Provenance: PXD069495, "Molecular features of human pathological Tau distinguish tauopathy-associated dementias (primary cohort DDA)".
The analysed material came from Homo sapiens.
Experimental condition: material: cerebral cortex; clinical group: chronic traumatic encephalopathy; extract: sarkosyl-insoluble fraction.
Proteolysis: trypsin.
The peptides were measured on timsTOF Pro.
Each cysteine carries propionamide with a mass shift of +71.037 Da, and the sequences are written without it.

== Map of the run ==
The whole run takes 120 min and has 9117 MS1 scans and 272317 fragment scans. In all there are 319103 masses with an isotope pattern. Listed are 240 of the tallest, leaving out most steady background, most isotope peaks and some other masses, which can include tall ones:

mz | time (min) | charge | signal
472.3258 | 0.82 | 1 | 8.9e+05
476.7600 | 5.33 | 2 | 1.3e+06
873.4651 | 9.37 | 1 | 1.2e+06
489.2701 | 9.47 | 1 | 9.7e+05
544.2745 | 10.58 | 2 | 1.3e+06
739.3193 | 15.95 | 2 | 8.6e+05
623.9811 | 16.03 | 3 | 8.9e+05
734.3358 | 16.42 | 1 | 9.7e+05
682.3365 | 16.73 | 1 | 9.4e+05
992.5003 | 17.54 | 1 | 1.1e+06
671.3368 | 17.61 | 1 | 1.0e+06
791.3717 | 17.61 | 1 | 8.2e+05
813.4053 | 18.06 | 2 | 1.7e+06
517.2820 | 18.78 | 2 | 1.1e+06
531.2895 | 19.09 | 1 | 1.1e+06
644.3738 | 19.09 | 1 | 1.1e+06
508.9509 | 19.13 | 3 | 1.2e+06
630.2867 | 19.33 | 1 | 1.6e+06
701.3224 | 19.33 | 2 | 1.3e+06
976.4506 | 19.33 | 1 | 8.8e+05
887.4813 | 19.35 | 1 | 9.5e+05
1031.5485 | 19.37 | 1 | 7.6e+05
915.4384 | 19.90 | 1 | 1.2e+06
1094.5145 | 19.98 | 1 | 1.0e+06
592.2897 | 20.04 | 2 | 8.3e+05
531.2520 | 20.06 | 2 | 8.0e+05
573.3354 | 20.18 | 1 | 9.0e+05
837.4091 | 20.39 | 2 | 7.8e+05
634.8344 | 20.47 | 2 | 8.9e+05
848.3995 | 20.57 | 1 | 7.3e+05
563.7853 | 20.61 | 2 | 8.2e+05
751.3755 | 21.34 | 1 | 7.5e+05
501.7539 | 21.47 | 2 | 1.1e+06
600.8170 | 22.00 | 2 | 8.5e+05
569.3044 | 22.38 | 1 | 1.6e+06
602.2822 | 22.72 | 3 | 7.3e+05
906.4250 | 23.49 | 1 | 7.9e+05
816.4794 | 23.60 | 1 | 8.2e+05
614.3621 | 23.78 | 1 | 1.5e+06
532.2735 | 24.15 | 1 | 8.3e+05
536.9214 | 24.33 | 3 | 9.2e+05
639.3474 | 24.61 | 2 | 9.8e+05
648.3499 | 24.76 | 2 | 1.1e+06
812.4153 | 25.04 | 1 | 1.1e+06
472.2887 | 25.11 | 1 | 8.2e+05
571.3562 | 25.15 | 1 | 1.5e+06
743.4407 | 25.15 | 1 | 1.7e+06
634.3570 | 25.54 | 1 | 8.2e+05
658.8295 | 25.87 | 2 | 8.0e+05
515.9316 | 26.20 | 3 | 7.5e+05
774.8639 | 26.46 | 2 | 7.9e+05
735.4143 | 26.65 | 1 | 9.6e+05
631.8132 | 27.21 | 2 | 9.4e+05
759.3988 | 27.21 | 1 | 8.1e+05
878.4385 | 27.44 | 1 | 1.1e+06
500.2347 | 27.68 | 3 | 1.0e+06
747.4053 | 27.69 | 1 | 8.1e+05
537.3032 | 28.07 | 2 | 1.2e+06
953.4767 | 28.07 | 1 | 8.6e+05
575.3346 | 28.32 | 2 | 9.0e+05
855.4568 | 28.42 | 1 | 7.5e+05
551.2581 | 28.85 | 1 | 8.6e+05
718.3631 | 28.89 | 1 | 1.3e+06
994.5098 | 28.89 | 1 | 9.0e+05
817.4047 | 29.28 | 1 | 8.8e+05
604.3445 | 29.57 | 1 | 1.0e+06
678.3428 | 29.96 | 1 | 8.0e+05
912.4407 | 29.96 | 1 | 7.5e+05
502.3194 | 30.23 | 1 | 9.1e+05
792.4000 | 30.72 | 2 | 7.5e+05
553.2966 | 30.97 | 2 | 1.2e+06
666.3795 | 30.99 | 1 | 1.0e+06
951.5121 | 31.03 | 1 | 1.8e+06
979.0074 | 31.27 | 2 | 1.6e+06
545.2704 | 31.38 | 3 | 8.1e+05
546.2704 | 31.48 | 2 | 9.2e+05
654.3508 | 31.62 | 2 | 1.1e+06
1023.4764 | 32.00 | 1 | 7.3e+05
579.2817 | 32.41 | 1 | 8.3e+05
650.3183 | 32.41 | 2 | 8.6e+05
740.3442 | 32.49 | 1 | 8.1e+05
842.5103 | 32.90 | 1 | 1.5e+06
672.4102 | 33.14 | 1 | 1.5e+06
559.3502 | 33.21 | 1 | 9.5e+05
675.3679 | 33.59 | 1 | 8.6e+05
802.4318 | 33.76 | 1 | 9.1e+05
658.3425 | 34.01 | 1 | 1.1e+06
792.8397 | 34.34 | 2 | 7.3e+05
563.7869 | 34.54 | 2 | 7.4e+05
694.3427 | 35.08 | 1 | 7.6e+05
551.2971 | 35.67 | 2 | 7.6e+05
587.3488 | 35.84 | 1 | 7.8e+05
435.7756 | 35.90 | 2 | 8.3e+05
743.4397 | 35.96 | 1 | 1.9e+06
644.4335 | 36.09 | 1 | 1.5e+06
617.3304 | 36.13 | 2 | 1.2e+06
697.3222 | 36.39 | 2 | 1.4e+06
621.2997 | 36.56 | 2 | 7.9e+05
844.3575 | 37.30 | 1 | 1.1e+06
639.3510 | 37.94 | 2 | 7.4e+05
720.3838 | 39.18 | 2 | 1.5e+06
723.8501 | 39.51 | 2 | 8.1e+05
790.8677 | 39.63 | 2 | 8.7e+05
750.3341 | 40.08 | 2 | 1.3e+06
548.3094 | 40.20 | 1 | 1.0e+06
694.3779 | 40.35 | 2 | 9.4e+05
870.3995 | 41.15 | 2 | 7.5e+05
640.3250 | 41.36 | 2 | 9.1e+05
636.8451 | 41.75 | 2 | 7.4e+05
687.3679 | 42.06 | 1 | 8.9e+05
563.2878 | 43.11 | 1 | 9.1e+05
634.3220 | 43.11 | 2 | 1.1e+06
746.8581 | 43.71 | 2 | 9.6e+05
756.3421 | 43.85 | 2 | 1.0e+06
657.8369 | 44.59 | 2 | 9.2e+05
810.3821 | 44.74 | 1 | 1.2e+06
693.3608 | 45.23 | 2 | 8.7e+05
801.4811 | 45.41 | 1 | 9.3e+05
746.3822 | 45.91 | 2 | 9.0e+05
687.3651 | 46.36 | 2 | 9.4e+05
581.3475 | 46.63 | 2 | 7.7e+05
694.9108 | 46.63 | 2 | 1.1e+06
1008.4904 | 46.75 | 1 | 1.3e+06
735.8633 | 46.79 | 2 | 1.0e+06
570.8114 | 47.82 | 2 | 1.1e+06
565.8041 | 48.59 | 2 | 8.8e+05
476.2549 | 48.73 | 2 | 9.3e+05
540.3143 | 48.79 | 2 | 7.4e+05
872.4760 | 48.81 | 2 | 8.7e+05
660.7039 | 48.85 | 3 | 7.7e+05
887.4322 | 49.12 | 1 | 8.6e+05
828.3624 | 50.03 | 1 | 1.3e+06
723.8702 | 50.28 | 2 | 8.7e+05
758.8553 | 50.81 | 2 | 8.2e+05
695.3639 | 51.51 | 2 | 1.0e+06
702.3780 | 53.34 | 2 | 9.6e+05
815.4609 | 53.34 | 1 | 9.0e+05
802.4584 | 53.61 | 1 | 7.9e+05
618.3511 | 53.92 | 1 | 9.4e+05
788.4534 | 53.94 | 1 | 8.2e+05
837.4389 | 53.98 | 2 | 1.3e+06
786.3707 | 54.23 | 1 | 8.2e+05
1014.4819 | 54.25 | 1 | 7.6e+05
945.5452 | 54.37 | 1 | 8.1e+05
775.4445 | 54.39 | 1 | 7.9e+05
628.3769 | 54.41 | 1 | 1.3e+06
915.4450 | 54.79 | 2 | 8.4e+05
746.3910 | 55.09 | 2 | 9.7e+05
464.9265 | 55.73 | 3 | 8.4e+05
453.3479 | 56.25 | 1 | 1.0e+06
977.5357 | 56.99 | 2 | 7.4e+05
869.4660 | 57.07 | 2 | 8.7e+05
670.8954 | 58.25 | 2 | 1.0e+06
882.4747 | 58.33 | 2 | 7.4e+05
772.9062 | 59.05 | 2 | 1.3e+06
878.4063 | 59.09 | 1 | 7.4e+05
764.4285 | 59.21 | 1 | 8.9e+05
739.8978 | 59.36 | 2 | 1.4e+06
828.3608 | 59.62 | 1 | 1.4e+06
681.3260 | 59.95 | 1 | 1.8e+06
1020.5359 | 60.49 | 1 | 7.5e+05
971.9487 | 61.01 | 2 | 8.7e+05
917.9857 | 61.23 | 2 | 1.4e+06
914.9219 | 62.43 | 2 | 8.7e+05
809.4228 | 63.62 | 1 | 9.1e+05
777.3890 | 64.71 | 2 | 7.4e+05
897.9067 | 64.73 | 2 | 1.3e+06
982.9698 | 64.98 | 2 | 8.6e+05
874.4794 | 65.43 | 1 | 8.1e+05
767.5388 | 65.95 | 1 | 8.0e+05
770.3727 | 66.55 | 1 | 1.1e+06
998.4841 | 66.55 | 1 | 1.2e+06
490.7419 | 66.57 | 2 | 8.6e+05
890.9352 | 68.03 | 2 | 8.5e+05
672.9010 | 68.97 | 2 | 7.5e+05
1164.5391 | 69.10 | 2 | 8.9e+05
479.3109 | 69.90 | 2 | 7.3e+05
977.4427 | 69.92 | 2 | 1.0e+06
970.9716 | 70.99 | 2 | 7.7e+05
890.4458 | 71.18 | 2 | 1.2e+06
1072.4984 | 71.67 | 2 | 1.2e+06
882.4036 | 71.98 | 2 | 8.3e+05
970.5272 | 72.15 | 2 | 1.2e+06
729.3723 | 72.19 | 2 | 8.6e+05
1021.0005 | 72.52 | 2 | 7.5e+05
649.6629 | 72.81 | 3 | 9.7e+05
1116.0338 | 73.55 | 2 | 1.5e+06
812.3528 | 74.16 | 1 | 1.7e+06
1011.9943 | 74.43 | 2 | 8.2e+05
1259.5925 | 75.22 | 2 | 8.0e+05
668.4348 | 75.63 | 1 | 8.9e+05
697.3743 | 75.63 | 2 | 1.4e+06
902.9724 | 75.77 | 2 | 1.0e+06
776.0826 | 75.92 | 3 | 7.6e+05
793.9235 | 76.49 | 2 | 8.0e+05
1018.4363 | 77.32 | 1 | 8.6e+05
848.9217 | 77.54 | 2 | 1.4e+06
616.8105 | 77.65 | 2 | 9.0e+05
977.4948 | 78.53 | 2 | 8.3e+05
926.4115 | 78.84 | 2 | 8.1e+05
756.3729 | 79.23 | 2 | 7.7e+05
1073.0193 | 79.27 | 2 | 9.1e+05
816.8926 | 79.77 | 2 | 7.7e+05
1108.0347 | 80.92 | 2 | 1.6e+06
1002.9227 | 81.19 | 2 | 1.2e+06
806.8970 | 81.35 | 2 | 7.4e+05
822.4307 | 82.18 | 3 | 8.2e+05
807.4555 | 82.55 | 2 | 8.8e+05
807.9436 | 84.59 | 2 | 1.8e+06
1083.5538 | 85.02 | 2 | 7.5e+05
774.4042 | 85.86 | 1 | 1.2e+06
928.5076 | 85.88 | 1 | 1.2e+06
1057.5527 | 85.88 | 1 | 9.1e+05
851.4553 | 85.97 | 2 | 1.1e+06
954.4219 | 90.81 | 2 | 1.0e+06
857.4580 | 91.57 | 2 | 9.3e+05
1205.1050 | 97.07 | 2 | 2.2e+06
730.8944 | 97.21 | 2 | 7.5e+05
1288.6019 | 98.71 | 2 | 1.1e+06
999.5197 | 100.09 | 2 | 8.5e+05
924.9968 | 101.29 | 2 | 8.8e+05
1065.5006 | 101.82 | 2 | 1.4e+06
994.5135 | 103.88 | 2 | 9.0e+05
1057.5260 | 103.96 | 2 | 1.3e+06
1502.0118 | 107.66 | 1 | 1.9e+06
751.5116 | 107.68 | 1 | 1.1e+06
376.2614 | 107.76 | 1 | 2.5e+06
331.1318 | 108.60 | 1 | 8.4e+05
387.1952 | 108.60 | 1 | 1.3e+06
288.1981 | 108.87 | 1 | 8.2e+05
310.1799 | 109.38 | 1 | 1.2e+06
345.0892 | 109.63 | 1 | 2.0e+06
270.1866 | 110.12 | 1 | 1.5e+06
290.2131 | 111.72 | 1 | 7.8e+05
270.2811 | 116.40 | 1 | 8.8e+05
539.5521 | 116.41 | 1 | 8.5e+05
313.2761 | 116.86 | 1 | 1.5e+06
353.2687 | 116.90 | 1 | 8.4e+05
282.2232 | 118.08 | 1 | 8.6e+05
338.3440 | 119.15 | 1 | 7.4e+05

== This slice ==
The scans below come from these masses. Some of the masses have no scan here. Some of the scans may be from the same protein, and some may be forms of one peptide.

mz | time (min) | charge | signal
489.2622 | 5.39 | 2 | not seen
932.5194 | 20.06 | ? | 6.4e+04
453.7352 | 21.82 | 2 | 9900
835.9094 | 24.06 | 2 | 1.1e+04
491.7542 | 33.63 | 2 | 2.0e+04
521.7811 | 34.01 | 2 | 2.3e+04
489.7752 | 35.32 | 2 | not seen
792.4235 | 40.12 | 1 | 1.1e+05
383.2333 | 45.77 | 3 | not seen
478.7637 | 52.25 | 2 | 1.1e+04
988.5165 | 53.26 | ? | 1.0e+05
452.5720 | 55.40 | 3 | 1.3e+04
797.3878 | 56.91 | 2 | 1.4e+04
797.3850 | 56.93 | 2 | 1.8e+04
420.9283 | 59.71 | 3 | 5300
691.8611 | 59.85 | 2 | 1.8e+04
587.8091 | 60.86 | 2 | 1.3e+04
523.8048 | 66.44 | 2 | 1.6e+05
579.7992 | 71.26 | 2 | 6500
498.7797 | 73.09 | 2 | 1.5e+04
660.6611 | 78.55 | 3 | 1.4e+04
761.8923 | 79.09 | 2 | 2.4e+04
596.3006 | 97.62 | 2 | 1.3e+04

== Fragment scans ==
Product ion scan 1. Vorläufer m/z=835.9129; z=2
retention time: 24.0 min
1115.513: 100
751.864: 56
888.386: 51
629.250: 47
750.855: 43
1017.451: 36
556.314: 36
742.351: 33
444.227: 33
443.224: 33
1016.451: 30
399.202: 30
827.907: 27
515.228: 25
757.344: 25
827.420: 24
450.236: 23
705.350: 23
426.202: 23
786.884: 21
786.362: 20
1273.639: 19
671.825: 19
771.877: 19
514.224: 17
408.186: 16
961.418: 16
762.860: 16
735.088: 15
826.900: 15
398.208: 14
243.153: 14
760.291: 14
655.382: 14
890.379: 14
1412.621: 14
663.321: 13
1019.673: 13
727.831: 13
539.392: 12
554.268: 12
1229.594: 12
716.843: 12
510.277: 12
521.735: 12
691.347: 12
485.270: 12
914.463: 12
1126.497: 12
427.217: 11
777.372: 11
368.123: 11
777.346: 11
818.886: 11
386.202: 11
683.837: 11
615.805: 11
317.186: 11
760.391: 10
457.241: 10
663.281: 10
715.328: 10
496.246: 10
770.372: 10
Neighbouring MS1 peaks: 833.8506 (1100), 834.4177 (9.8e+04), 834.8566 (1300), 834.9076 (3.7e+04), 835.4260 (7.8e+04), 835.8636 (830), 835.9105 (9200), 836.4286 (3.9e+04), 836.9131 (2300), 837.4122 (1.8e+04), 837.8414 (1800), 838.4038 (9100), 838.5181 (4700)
Sequence: VAASNIVQMKDDHDK (0.99)
Source protein: Proteasome subunit beta type-2 (PSMB2, P49721)
Interpreted peaks:
  399.202 y3 +HDK
  514.224 y4 +D
  629.250 y5 +D
  757.344 y6 +K
  888.386 y7 +M
  1016.451 y8 +Q
  1115.513 y9 +V
  671.825 y11^2+ +NI
  715.328 y12^2+ +S
  750.855 y13^2+ +A
  786.362 y14^2+ +A
  443.224 b5
  556.314 b6 +I
  655.382 b7 +V
  914.463 b9 +QM
  705.350 b13^2+
  762.860 b14^2+ +D
  663.321 y11-NH3^2+
  1412.621 y12-NH3
  742.351 y13-NH3^2+
  777.372 y14-H2O^2+
  426.202 b5-NH3
  826.900 p-H2O^2+
  386.202 internal-ASNI
  1017.451 y8 M+1

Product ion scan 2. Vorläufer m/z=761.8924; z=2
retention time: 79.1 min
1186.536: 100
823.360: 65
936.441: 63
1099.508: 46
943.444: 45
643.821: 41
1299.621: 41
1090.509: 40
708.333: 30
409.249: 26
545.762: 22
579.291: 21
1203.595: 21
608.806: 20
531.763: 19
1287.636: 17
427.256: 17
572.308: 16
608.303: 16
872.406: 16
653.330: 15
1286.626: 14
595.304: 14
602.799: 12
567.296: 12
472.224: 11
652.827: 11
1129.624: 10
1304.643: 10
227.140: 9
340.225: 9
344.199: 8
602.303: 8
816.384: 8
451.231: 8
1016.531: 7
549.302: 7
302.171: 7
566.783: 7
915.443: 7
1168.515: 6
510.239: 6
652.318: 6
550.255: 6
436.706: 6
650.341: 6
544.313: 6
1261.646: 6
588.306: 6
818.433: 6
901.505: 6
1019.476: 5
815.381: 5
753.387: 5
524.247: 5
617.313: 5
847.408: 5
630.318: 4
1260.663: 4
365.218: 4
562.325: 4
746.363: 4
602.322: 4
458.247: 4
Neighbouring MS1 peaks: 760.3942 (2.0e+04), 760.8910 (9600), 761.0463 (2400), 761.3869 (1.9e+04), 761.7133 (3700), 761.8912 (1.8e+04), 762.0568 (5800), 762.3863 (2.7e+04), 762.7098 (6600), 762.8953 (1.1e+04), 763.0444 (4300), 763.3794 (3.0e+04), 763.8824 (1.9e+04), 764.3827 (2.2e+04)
Sequence: APFAAHGYGAFLTLS (0.99)
Source protein: Proteasome subunit beta type-2 (PSMB2, P49721)
Interpreted peaks:
  458.247 b5
  595.304 b6 +H
  652.318 b7 +G
  815.381 b8 +Y
  872.406 b9 +G
  436.706 b9^2+
  943.444 b10 +A
  472.224 b10^2+
  1090.509 b11 +F
  545.762 b11^2+
  1203.595 b12 +L
  602.303 b12^2+
  1304.643 b13 +T
  652.827 b13^2+
  302.171 y3-H2O
  562.325 y5-H2O
  1286.626 b13-H2O
  643.821 b13-H2O^2+
  915.443 a10
  753.387 p-NH3^2+
  602.799 b12^2+ M+1
  653.330 b13^2+ M+1
  1287.636 b13-H2O M+1

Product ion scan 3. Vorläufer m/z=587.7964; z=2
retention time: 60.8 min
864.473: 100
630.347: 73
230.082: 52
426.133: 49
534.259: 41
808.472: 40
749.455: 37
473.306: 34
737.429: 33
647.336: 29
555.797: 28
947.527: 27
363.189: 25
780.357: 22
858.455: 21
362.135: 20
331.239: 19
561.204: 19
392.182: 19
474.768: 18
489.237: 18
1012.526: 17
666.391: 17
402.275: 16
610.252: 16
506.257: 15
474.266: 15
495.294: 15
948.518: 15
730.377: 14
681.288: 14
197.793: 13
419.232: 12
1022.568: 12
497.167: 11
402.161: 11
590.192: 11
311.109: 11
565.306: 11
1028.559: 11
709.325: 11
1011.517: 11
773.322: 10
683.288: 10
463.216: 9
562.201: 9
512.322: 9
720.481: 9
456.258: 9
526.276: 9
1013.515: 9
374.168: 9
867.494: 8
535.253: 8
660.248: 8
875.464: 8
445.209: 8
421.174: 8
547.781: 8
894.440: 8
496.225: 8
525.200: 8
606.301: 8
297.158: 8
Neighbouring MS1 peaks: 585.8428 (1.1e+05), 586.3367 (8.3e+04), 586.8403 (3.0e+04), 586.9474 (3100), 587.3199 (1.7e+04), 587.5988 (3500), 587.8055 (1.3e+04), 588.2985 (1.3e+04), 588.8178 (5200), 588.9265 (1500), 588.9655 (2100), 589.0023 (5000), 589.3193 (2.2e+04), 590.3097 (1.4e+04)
Sequence: YM(+15.99)DYLAALAK (0.99)
Source protein: Proteasome subunit beta type-2 (PSMB2, P49721)
Interpreted peaks:
  331.239 y3 +LAK
  402.275 y4 +A
  473.306 y5 +A
  749.455 y7 +YL
  864.473 y8 +D
  1011.517 y9 +M(+15.99)
  506.257 y9^2+
  311.109 b2 +YM(+15.99)
  426.133 b3 +D
  773.322 b6 +YLA
  474.266 y9-CH4SO^2+
  362.135 b3-CH4SO
  525.200 b4-CH4SO
  780.357 b7-CH4SO
  555.797 p-CH4SO^2+
  392.182 internal-DYL
  463.216 internal-DYLA

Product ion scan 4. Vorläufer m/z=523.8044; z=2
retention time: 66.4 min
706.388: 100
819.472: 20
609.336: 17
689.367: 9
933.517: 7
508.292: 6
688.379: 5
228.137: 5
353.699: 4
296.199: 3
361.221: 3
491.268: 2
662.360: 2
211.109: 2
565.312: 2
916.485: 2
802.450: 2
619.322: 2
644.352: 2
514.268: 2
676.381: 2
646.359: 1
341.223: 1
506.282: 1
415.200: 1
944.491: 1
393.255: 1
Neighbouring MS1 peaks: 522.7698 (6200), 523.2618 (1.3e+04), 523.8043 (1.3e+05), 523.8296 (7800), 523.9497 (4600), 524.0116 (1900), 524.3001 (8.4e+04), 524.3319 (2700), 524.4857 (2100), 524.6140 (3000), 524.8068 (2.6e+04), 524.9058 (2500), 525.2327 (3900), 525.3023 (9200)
Sequence: LNLPTFSVR (0.99)
Source protein: Proteasome subunit beta type-2 (PSMB2, P49721)
Interpreted peaks:
  361.221 y3 +SVR
  508.292 y4 +F
  609.336 y5 +T
  706.388 y6 +P
  353.699 y6^2+
  819.472 y7 +L
  933.517 y8 +N
  228.137 b2 +LN
  341.223 b3 +L
  491.268 y4-NH3
  688.379 y6-H2O
  689.367 y6-NH3
  802.450 y7-NH3
  916.485 y8-NH3
  211.109 b2-NH3

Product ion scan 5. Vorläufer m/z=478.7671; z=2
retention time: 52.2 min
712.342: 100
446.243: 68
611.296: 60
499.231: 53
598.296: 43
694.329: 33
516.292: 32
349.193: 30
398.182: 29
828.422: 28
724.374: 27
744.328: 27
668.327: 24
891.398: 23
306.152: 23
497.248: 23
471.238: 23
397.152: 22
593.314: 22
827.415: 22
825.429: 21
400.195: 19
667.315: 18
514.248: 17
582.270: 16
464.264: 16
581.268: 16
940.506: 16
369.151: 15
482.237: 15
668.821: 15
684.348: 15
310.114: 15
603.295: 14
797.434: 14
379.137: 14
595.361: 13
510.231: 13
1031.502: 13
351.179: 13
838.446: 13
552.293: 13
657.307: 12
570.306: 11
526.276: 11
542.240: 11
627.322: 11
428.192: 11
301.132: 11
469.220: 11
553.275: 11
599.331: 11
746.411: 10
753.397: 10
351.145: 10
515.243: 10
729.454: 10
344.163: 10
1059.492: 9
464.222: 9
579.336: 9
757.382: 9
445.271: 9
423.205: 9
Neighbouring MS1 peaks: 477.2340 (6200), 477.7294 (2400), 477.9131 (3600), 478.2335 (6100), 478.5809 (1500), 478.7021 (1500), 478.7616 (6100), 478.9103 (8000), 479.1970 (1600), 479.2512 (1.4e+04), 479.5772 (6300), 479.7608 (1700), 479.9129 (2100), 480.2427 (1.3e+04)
Sequence: TPYHVNLL (0.98)
Source protein: Proteasome subunit beta type-2 (PSMB2, P49721)
Interpreted peaks:
  595.361 y5
  499.231 b4
  598.296 b5 +V
  712.342 b6 +N
  825.429 b7 +L
  838.446 y7-NH3
  344.163 b3-H2O
  694.329 b6-H2O
  471.238 a4
  570.306 a5
  684.348 a6
  797.434 a7
  351.179 internal-HVN
  398.182 internal-PYH
  400.195 internal-YHV
  464.264 internal-HVNL
  497.248 internal-PYHV
  611.296 internal-PYHVN
  724.374 internal-PYHVNL

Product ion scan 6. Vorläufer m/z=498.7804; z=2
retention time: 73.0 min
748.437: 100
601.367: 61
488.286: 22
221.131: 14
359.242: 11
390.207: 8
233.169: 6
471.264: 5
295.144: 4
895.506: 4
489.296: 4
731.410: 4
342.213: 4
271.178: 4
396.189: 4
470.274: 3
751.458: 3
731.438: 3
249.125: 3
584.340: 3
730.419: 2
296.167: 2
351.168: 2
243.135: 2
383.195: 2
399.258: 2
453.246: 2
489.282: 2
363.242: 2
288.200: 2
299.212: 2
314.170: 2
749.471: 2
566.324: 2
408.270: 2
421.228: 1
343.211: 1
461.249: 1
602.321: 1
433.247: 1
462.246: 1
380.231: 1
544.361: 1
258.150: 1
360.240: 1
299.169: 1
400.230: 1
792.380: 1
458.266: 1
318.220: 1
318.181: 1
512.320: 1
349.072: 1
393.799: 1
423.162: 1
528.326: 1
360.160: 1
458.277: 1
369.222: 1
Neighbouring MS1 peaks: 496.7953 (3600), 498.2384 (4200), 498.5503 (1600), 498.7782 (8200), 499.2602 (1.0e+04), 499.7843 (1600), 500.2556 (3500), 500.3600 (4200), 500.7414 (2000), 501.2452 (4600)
Sequence: TFFLEALR (0.99)
Source protein: Haloacid dehalogenase-like hydrolase domain-containing protein 2 (HDHD2, Q9H0R4)
Interpreted peaks:
  288.200 y2 +LR
  359.242 y3 +A
  488.286 y4 +E
  601.367 y5 +L
  748.437 y6 +F
  895.506 y7 +F
  249.125 b2 +TF
  396.189 b3 +F
  271.178 y2-NH3
  342.213 y3-NH3
  470.274 y4-H2O
  471.264 y4-NH3
  584.340 y5-NH3
  730.419 y6-H2O
  731.410 y6-NH3
  221.131 a2
  243.135 internal-LE
  295.144 internal-FF
  314.170 internal-LEA

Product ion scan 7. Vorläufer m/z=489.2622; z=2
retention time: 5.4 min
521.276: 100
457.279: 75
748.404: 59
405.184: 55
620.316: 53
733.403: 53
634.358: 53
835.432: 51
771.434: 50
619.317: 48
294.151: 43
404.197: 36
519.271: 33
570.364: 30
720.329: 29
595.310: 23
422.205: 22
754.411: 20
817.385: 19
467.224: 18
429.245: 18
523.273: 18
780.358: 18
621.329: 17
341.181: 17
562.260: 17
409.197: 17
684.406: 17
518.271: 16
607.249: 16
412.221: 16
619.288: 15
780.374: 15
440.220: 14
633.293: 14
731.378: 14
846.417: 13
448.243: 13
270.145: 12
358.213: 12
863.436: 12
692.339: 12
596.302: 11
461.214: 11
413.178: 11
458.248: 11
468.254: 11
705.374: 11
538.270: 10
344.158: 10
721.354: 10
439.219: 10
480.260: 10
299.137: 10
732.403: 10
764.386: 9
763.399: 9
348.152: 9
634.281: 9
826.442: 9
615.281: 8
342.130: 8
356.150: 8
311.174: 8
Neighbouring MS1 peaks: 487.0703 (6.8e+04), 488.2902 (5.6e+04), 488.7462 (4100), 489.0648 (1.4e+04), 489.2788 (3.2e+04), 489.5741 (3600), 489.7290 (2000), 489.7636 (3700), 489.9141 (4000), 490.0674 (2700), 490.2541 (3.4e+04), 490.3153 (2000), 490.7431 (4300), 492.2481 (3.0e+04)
Sequence: AASNIVQM(+15.99)K (0.99)
Source protein: Proteasome subunit beta type-2 (PSMB2, P49721)
Interpreted peaks:
  294.151 y2 +M(+15.99)K
  422.205 y3 +Q
  521.276 y4 +V
  634.358 y5 +I
  748.404 y6 +N
  835.432 y7 +S
  344.158 b4
  404.197 y3-H2O
  405.184 y3-NH3
  457.279 y4-CH4SO
  570.364 y5-CH4SO
  684.406 y6-CH4SO
  731.378 y6-NH3
  771.434 y7-CH4SO
  440.220 b5-NH3
  480.260 p-H2O^2+

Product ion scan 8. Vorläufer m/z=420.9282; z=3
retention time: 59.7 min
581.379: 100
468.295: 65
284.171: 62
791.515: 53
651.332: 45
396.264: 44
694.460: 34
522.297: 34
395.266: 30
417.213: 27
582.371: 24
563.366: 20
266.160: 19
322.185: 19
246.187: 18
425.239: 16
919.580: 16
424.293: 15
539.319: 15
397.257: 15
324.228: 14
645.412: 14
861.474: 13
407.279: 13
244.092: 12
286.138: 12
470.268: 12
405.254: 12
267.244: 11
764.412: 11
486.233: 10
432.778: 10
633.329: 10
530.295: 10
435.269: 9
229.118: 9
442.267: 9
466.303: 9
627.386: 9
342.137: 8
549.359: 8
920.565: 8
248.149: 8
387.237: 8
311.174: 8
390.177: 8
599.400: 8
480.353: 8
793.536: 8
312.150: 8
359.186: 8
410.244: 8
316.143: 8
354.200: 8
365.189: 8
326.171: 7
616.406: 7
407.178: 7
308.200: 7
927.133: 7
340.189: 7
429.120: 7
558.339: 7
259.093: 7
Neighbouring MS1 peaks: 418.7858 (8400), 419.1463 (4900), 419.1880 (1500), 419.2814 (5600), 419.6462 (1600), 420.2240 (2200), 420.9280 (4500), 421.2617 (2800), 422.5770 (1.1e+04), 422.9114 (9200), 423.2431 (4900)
Sequence: LLDGAPLIAIHK (0.99)
Source protein: Haloacid dehalogenase-like hydrolase domain-containing protein 2 (HDHD2, Q9H0R4)
Interpreted peaks:
  284.171 y2 +HK
  397.257 y3 +I
  468.295 y4 +A
  581.379 y5 +I
  694.460 y6 +L
  791.515 y7 +P
  396.264 y7^2+
  919.580 y9 +GA
  470.268 b5
  266.160 y2-H2O
  442.267 a5
  244.092 internal-DGA
  286.138 internal-LDG
  324.228 internal-PLI
  395.266 internal-APLI
  645.412 internal-PLIAIH

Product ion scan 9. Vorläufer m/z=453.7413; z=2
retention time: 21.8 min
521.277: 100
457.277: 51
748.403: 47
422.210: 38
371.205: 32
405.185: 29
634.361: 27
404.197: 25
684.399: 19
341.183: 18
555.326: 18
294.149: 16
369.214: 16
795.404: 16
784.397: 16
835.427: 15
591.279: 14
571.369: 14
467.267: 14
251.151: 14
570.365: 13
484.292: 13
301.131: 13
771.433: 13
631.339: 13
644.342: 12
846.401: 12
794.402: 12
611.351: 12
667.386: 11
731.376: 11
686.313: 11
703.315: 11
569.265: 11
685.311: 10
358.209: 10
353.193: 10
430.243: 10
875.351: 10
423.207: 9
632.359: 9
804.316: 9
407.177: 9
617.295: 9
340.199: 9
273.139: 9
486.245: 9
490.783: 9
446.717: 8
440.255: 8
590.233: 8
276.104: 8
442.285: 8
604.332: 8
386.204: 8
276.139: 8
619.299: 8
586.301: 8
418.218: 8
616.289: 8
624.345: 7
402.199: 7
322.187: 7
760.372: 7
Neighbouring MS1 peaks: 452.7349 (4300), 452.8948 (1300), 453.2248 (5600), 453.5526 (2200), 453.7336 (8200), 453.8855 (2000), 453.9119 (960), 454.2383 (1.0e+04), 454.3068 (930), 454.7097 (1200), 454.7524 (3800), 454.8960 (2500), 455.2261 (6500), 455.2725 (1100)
Compared with scan 7, the neutral mass is about 71.04 Da lighter. Recurring here: scan 7's y2, y3, y4, y5 and y6.
Sequence: ASNIVQM(+15.99)K (0.99)
Source protein: Proteasome subunit beta type-2 (PSMB2, P49721)
Interpreted peaks:
  294.149 y2 +M(+15.99)K
  422.210 y3 +Q
  521.277 y4 +V
  634.361 y5 +I
  748.403 y6 +N
  418.218 y7^2+ +S
  386.204 b4
  760.372 b7 +VQM(+15.99)
  276.139 y2-H2O
  404.197 y3-H2O
  405.185 y3-NH3
  457.277 y4-CH4SO
  570.365 y5-CH4SO
  731.376 y6-NH3
  771.433 y7-CH4SO
  467.267 b5-H2O
  358.209 a4

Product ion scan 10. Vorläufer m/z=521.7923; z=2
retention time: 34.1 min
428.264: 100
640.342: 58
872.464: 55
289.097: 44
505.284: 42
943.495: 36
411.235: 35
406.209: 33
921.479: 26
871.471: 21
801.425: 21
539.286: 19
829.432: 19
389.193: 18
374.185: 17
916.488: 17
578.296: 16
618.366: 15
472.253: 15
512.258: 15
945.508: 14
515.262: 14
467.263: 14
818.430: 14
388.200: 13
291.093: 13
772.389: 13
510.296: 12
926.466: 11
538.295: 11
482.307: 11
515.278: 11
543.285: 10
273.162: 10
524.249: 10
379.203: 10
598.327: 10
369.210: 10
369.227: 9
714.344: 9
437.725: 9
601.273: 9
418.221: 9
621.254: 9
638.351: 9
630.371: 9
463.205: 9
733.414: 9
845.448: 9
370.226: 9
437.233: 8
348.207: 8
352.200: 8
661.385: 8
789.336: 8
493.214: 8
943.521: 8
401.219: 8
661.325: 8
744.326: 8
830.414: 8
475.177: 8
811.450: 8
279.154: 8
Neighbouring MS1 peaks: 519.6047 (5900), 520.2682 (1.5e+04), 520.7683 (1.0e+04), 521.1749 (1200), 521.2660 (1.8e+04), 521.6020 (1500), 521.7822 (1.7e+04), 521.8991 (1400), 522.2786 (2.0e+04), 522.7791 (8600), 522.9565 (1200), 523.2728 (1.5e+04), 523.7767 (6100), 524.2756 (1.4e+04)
Sequence: VAAS(-18.01)NIVQMK (0.90)
Source protein: Proteasome subunit beta type-2 (PSMB2, P49721)
Interpreted peaks:
  406.209 y3 +QMK
  505.284 y4 +V
  618.366 y5 +I
  801.425 y7 +S(-18.01)N
  401.219 y7^2+
  872.464 y8 +A
  943.495 y9 +A
  472.253 y9^2+
  538.295 b6
  388.200 y3-H2O
  926.466 y9-NH3

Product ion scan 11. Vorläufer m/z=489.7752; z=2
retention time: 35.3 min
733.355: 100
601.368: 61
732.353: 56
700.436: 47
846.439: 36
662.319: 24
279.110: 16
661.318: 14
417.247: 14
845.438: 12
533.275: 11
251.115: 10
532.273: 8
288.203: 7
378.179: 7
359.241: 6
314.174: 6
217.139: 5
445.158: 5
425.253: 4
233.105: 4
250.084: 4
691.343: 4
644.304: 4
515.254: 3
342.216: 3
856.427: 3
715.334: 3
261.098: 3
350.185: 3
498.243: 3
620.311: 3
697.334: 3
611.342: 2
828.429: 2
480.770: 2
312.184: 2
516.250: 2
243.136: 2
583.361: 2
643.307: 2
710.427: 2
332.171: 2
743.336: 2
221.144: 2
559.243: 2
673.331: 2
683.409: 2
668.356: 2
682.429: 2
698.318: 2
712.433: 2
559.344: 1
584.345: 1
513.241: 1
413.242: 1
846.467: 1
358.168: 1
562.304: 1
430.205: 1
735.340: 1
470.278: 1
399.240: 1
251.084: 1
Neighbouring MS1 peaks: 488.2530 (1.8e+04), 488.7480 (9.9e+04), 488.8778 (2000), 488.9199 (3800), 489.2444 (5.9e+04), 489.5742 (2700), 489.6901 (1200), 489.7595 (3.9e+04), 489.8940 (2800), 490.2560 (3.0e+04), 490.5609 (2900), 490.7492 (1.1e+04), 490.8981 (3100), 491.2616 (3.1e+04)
Sequence: no confident match

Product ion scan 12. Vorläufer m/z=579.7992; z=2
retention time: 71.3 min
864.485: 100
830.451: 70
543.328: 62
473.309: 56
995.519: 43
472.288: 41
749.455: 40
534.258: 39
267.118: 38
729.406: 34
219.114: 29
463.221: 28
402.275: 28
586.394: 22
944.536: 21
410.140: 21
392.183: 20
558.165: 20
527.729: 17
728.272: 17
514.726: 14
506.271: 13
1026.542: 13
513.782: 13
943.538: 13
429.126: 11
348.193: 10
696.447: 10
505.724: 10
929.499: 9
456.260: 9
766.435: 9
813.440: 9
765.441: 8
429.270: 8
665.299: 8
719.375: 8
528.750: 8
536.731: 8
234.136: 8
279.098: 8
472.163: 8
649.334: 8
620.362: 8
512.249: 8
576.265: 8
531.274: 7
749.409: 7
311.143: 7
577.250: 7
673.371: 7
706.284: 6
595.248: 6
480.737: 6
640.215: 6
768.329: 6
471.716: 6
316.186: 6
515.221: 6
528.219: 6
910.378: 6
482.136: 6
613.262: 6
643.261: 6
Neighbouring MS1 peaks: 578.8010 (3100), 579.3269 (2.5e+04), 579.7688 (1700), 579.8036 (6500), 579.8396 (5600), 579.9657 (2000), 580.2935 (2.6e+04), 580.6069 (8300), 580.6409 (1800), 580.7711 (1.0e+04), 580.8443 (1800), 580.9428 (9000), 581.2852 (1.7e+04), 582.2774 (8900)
Relative to scan 3, this peptide measures about 15.99 Da lighter. Recurring here: scan 3's y4, y5, y7 and y8. Moved by the same mass: that scan's b3 to 410.140, y9 to 995.519.
Sequence: YMDYLAALAK (0.99)
Source protein: Proteasome subunit beta type-2 (PSMB2, P49721)
Interpreted peaks:
  402.275 y4
  473.309 y5 +A
  586.394 y6 +L
  749.455 y7 +Y
  864.485 y8 +D
  995.519 y9 +M
  410.140 b3 +YMD
  267.118 a2
  348.193 internal-YLA
  392.183 internal-DYL
  463.221 internal-DYLA

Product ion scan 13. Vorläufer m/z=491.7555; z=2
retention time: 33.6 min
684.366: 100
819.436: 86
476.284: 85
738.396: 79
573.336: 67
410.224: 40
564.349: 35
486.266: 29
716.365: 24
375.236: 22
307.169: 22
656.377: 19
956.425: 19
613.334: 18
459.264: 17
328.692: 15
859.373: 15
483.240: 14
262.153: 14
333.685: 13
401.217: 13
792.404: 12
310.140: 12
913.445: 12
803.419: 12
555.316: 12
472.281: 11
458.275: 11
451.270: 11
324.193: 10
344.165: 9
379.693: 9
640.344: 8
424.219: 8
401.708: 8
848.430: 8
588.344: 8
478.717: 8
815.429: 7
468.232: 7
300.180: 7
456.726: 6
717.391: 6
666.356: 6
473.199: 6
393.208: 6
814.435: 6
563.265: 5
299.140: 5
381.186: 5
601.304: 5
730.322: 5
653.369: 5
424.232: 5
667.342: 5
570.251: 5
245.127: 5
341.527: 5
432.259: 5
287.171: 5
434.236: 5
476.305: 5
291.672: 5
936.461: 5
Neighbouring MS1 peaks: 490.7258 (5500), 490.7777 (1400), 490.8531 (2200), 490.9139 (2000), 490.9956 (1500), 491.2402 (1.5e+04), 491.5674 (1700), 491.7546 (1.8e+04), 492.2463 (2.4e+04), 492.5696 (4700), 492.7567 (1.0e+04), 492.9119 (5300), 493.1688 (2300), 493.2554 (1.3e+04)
Sequence: YYT(-18.01)PTISR (0.90)
Source protein: Proteasome subunit beta type-2 (PSMB2, P49721)
Interpreted peaks:
  262.153 y2 +SR
  375.236 y3 +I
  476.284 y4 +T
  573.336 y5 +P
  287.171 y5^2+
  656.377 y6 +T(-18.01)
  328.692 y6^2+
  819.436 y7 +Y
  410.224 y7^2+
  245.127 y2-NH3
  458.275 y4-H2O
  459.264 y4-NH3
  401.217 y7-H2O^2+
  401.708 y7-NH3^2+
  299.140 a2
  483.240 p-NH3^2+

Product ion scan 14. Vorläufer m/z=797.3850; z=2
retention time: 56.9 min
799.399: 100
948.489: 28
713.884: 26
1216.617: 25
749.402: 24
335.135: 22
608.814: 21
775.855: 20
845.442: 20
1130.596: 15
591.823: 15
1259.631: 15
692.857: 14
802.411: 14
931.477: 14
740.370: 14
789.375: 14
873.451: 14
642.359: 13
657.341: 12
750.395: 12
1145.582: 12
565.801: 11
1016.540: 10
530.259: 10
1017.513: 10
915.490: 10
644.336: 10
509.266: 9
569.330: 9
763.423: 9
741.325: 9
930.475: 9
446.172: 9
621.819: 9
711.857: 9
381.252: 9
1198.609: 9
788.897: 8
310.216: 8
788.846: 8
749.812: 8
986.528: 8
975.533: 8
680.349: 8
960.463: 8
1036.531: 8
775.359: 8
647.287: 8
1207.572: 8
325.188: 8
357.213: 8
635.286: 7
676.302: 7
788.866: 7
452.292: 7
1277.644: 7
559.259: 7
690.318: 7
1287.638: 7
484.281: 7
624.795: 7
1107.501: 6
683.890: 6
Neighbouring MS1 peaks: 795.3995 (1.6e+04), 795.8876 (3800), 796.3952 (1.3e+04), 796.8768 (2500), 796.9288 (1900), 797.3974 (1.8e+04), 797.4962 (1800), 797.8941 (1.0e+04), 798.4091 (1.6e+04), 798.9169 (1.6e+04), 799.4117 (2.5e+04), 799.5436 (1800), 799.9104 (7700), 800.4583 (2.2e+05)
Sequence: NGYELS(-18.01)PTAAANFTR (0.85)
Source protein: Proteasome subunit beta type-2 (PSMB2, P49721)
Interpreted peaks:
  750.395 y7
  948.489 y9 +PT
  1017.513 y10 +S(-18.01)
  509.266 y10^2+
  1130.596 y11 +L
  565.801 y11^2+
  1259.631 y12 +E
  711.857 y13^2+ +Y
  740.370 y14^2+ +G
  335.135 b3 +NGY
  930.475 y9-H2O
  931.477 y9-NH3
  621.819 y12-NH3^2+
  446.172 b4-H2O
  559.259 b5-H2O
  788.866 p-NH3^2+

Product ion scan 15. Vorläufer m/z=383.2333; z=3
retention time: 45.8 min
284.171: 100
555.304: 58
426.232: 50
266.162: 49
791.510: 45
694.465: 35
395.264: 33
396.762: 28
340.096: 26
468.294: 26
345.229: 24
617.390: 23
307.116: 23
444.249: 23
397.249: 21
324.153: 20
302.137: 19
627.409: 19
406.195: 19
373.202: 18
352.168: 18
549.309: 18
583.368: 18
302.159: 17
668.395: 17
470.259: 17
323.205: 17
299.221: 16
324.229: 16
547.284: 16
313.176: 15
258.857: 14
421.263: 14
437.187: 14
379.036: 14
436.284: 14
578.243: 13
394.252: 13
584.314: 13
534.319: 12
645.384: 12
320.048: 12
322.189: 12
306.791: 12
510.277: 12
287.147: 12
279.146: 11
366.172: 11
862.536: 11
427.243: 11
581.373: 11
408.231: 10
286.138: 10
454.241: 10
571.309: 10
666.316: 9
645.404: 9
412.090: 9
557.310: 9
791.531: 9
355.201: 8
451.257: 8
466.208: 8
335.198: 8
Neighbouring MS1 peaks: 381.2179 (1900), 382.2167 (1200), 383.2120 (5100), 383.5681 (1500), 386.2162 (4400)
Relative to scan 8, this peptide measures about 113.08 Da lighter. The peaks in common include that scan's y2, y3, y4, y5, y6 and y7.
Sequence: LDGAPLIAIHK (0.99)
Source protein: Haloacid dehalogenase-like hydrolase domain-containing protein 2 (HDHD2, Q9H0R4)
Interpreted peaks:
  284.171 y2 +HK
  397.249 y3 +I
  468.294 y4 +A
  581.373 y5 +I
  694.465 y6 +L
  791.510 y7 +P
  862.536 y8 +A
  286.138 b3 +LDG
  266.162 y2-H2O
  549.309 b6-H2O
  324.229 internal-PLI
  395.264 internal-APLI
  645.404 internal-PLIAIH

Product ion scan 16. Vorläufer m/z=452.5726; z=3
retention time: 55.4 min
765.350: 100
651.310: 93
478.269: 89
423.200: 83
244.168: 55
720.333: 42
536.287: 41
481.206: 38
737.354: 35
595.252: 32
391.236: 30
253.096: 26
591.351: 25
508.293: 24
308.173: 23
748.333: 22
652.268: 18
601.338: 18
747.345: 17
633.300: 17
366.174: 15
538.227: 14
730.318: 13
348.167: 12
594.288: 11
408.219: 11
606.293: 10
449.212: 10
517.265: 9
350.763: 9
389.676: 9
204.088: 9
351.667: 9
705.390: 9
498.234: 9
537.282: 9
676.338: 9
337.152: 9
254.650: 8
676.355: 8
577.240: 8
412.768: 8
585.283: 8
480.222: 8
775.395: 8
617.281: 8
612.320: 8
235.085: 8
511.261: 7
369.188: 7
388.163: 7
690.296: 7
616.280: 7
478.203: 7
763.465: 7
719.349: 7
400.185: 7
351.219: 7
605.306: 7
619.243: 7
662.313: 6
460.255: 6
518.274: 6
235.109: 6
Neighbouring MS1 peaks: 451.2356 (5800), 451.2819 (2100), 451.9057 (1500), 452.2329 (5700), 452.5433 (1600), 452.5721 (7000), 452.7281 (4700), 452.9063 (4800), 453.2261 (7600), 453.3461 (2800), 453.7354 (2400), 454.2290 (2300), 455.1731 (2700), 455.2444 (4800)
Sequence: GIHDLDNISFPK (0.99)
Source protein: Proteasome subunit beta type-2 (PSMB2, P49721)
Interpreted peaks:
  244.168 y2 +PK
  391.236 y3 +F
  478.269 y4 +S
  591.351 y5 +I
  705.390 y6 +N
  308.173 b3 +GIH
  423.200 b4 +D
  536.287 b5 +L
  651.310 b6 +D
  765.350 b7 +N
  605.306 b11^2+
  460.255 y4-H2O
  518.274 b5-H2O
  633.300 b6-H2O
  747.345 b7-H2O
  748.333 b7-NH3
  508.293 a5
  235.109 internal-SF
  253.096 internal-HD
  481.206 internal-HDLD

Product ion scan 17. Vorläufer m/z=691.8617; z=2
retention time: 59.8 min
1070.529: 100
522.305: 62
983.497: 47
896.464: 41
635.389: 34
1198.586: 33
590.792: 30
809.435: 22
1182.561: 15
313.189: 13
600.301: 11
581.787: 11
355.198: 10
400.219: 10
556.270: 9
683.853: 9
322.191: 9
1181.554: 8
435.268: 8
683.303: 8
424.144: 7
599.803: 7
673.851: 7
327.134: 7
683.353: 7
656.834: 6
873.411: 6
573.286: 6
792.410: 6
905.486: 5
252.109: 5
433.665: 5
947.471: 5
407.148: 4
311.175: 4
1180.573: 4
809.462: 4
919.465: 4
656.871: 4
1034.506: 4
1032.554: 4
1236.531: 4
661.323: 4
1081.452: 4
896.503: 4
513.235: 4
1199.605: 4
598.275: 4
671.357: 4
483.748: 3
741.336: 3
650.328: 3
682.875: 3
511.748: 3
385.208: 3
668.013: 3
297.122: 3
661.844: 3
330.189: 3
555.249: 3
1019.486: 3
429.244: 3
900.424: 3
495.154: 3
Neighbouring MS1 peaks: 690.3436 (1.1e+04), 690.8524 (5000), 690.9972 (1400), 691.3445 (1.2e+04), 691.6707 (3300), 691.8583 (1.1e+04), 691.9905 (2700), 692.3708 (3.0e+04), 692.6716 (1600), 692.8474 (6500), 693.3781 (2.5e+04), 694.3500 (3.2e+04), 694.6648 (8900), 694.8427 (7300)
Sequence: none found

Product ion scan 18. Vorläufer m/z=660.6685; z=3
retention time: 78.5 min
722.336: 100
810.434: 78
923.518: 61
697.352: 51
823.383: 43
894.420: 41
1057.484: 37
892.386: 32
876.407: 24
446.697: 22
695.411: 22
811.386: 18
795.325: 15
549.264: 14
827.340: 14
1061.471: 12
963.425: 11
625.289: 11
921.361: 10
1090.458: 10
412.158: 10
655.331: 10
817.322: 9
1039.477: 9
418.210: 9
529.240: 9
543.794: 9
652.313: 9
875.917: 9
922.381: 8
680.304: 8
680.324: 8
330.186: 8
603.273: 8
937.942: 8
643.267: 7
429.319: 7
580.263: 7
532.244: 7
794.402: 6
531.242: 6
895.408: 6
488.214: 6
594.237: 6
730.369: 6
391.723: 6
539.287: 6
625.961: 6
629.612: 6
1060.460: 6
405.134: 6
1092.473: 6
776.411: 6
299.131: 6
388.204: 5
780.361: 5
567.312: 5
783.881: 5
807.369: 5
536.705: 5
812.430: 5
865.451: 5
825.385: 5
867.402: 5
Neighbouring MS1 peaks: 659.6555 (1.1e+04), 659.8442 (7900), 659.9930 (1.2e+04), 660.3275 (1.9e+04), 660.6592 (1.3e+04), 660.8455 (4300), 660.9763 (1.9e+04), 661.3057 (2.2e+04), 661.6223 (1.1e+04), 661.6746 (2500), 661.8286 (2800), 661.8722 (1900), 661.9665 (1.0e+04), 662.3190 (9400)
Sequence: DLKPENLLYATPFEDSK (0.90)
Source protein: Calcium/calmodulin-dependent protein kinase type 1B (PNCK, Q6P2M8)
Interpreted peaks:
  625.289 y5
  722.336 y6 +P
  823.383 y7 +T
  894.420 y8 +A
  1057.484 y9 +Y
  529.240 y9^2+
  697.352 b6
  810.434 b7 +L
  923.518 b8 +L
  543.794 b9^2+ +Y
  876.407 y8-H2O
  1039.477 y9-H2O
  680.324 b6-NH3
  567.312 internal-PENLL

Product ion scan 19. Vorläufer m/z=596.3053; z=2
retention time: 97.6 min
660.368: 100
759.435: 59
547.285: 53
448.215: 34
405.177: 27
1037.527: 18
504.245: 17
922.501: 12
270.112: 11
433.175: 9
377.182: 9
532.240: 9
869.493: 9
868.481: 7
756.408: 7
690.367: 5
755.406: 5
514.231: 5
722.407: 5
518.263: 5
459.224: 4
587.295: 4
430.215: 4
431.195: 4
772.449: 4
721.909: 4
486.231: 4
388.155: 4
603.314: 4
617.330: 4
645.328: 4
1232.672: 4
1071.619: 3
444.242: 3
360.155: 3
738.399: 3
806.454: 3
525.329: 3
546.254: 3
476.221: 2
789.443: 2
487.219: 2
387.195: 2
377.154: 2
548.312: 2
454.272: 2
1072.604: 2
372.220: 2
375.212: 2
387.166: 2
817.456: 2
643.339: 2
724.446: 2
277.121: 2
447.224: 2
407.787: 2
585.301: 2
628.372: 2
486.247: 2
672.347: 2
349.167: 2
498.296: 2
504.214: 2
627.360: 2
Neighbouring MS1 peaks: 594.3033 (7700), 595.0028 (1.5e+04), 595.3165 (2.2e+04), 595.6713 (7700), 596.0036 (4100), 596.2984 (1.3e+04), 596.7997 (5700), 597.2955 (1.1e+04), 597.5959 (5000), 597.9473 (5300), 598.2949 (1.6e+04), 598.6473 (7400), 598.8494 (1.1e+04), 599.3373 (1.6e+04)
Sequence: GPDYVLVASDR (0.99)
Source protein: Proteasome subunit beta type-2 (PSMB2, P49721)
Interpreted peaks:
  377.182 y3 +SDR
  448.215 y4 +A
  547.285 y5 +V
  660.368 y6 +L
  759.435 y7 +V
  922.501 y8 +Y
  1037.527 y9 +D
  270.112 b3 +GPD
  433.175 b4 +Y
  532.240 b5 +V
  645.328 b6 +L
  360.155 y3-NH3
  431.195 y4-NH3
  643.339 y6-NH3
  514.231 b5-H2O
  405.177 a4
  504.245 a5
  617.330 a6
  587.295 p-H2O^2+

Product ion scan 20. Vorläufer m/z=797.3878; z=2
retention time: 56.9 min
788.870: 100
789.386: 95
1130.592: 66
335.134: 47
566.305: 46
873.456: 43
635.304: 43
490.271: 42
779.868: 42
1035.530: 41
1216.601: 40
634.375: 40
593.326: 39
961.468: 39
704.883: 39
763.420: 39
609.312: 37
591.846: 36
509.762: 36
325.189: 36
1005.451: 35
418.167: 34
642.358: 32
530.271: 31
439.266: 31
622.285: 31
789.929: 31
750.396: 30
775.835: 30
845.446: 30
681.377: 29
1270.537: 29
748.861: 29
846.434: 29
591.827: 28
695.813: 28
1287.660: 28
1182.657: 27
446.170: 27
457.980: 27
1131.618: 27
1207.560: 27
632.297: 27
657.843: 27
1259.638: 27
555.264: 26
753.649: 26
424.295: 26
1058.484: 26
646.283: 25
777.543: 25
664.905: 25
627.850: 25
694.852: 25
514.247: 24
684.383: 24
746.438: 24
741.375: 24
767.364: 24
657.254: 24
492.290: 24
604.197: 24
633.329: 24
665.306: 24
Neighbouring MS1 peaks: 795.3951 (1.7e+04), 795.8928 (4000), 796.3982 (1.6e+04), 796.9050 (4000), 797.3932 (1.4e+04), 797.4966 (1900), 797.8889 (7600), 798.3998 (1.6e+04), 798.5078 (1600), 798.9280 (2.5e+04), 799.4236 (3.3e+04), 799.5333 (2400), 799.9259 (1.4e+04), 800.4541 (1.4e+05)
Sequence: NGYE(-18.01)LSPTAAANFTR (0.20); alternatively NGYELSPT(-18.01)AAANFTR (0.05); alternatively NGYELS(-18.01)PTAAANFTR (0.05)
Source protein: Proteasome subunit beta type-2 (PSMB2, P49721), if the peptide is right
Interpreted peaks for the leading candidate:
  750.396 y7
  1035.530 y10 +SPT
  1259.638 y12 +E(-18.01)L
  335.134 b3 +NGY
  446.170 b4 +E(-18.01)
  646.283 b6 +LS
  1130.592 y11-H2O
  788.870 p-NH3^2+

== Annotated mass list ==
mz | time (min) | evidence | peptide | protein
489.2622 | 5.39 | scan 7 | AASNIVQM(+15.99)K | PSMB2
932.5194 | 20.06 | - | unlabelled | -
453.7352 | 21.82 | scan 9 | ASNIVQM(+15.99)K | PSMB2
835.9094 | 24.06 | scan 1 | VAASNIVQMKDDHDK | PSMB2
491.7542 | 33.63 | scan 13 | YYT(-18.01)PTISR | PSMB2
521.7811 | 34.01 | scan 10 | VAAS(-18.01)NIVQMK | PSMB2
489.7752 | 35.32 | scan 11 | unlabelled | -
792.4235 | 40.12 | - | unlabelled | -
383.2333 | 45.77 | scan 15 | LDGAPLIAIHK | HDHD2
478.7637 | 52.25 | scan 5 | TPYHVNLL | PSMB2
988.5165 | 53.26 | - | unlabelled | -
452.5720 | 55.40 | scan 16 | GIHDLDNISFPK | PSMB2
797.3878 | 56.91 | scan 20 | NGYE(-18.01)LSPTAAANFTR (only a guess) | PSMB2, if the peptide is right
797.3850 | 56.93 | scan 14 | NGYELS(-18.01)PTAAANFTR | PSMB2
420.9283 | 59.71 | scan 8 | LLDGAPLIAIHK | HDHD2
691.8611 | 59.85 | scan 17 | unlabelled | -
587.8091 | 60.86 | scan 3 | YM(+15.99)DYLAALAK | PSMB2
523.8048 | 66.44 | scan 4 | LNLPTFSVR | PSMB2
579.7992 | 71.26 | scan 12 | YMDYLAALAK | PSMB2
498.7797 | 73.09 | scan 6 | TFFLEALR | HDHD2
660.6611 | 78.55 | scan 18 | DLKPENLLYATPFEDSK | PNCK
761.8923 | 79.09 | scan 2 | APFAAHGYGAFLTLS | PSMB2
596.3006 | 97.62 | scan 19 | GPDYVLVASDR | PSMB2

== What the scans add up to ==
- Scans 1, 2, 3, 4, 5, 7, 9, 10, 12, 13, 14, 16 and 19: 12 peptides of Proteasome subunit beta type-2 (PSMB2, P49721). These scans cover residues 9-34, 71-85, 96-103, 117-141, 146-153, 173-181 and 187-198 of its 201 residues. Scan 20 may belong here too.
- Scans 6, 8 and 15: 3 peptides of Haloacid dehalogenase-like hydrolase domain-containing protein 2 (HDHD2, Q9H0R4). These scans cover residues 134-145 and 183-190 of its 259 residues.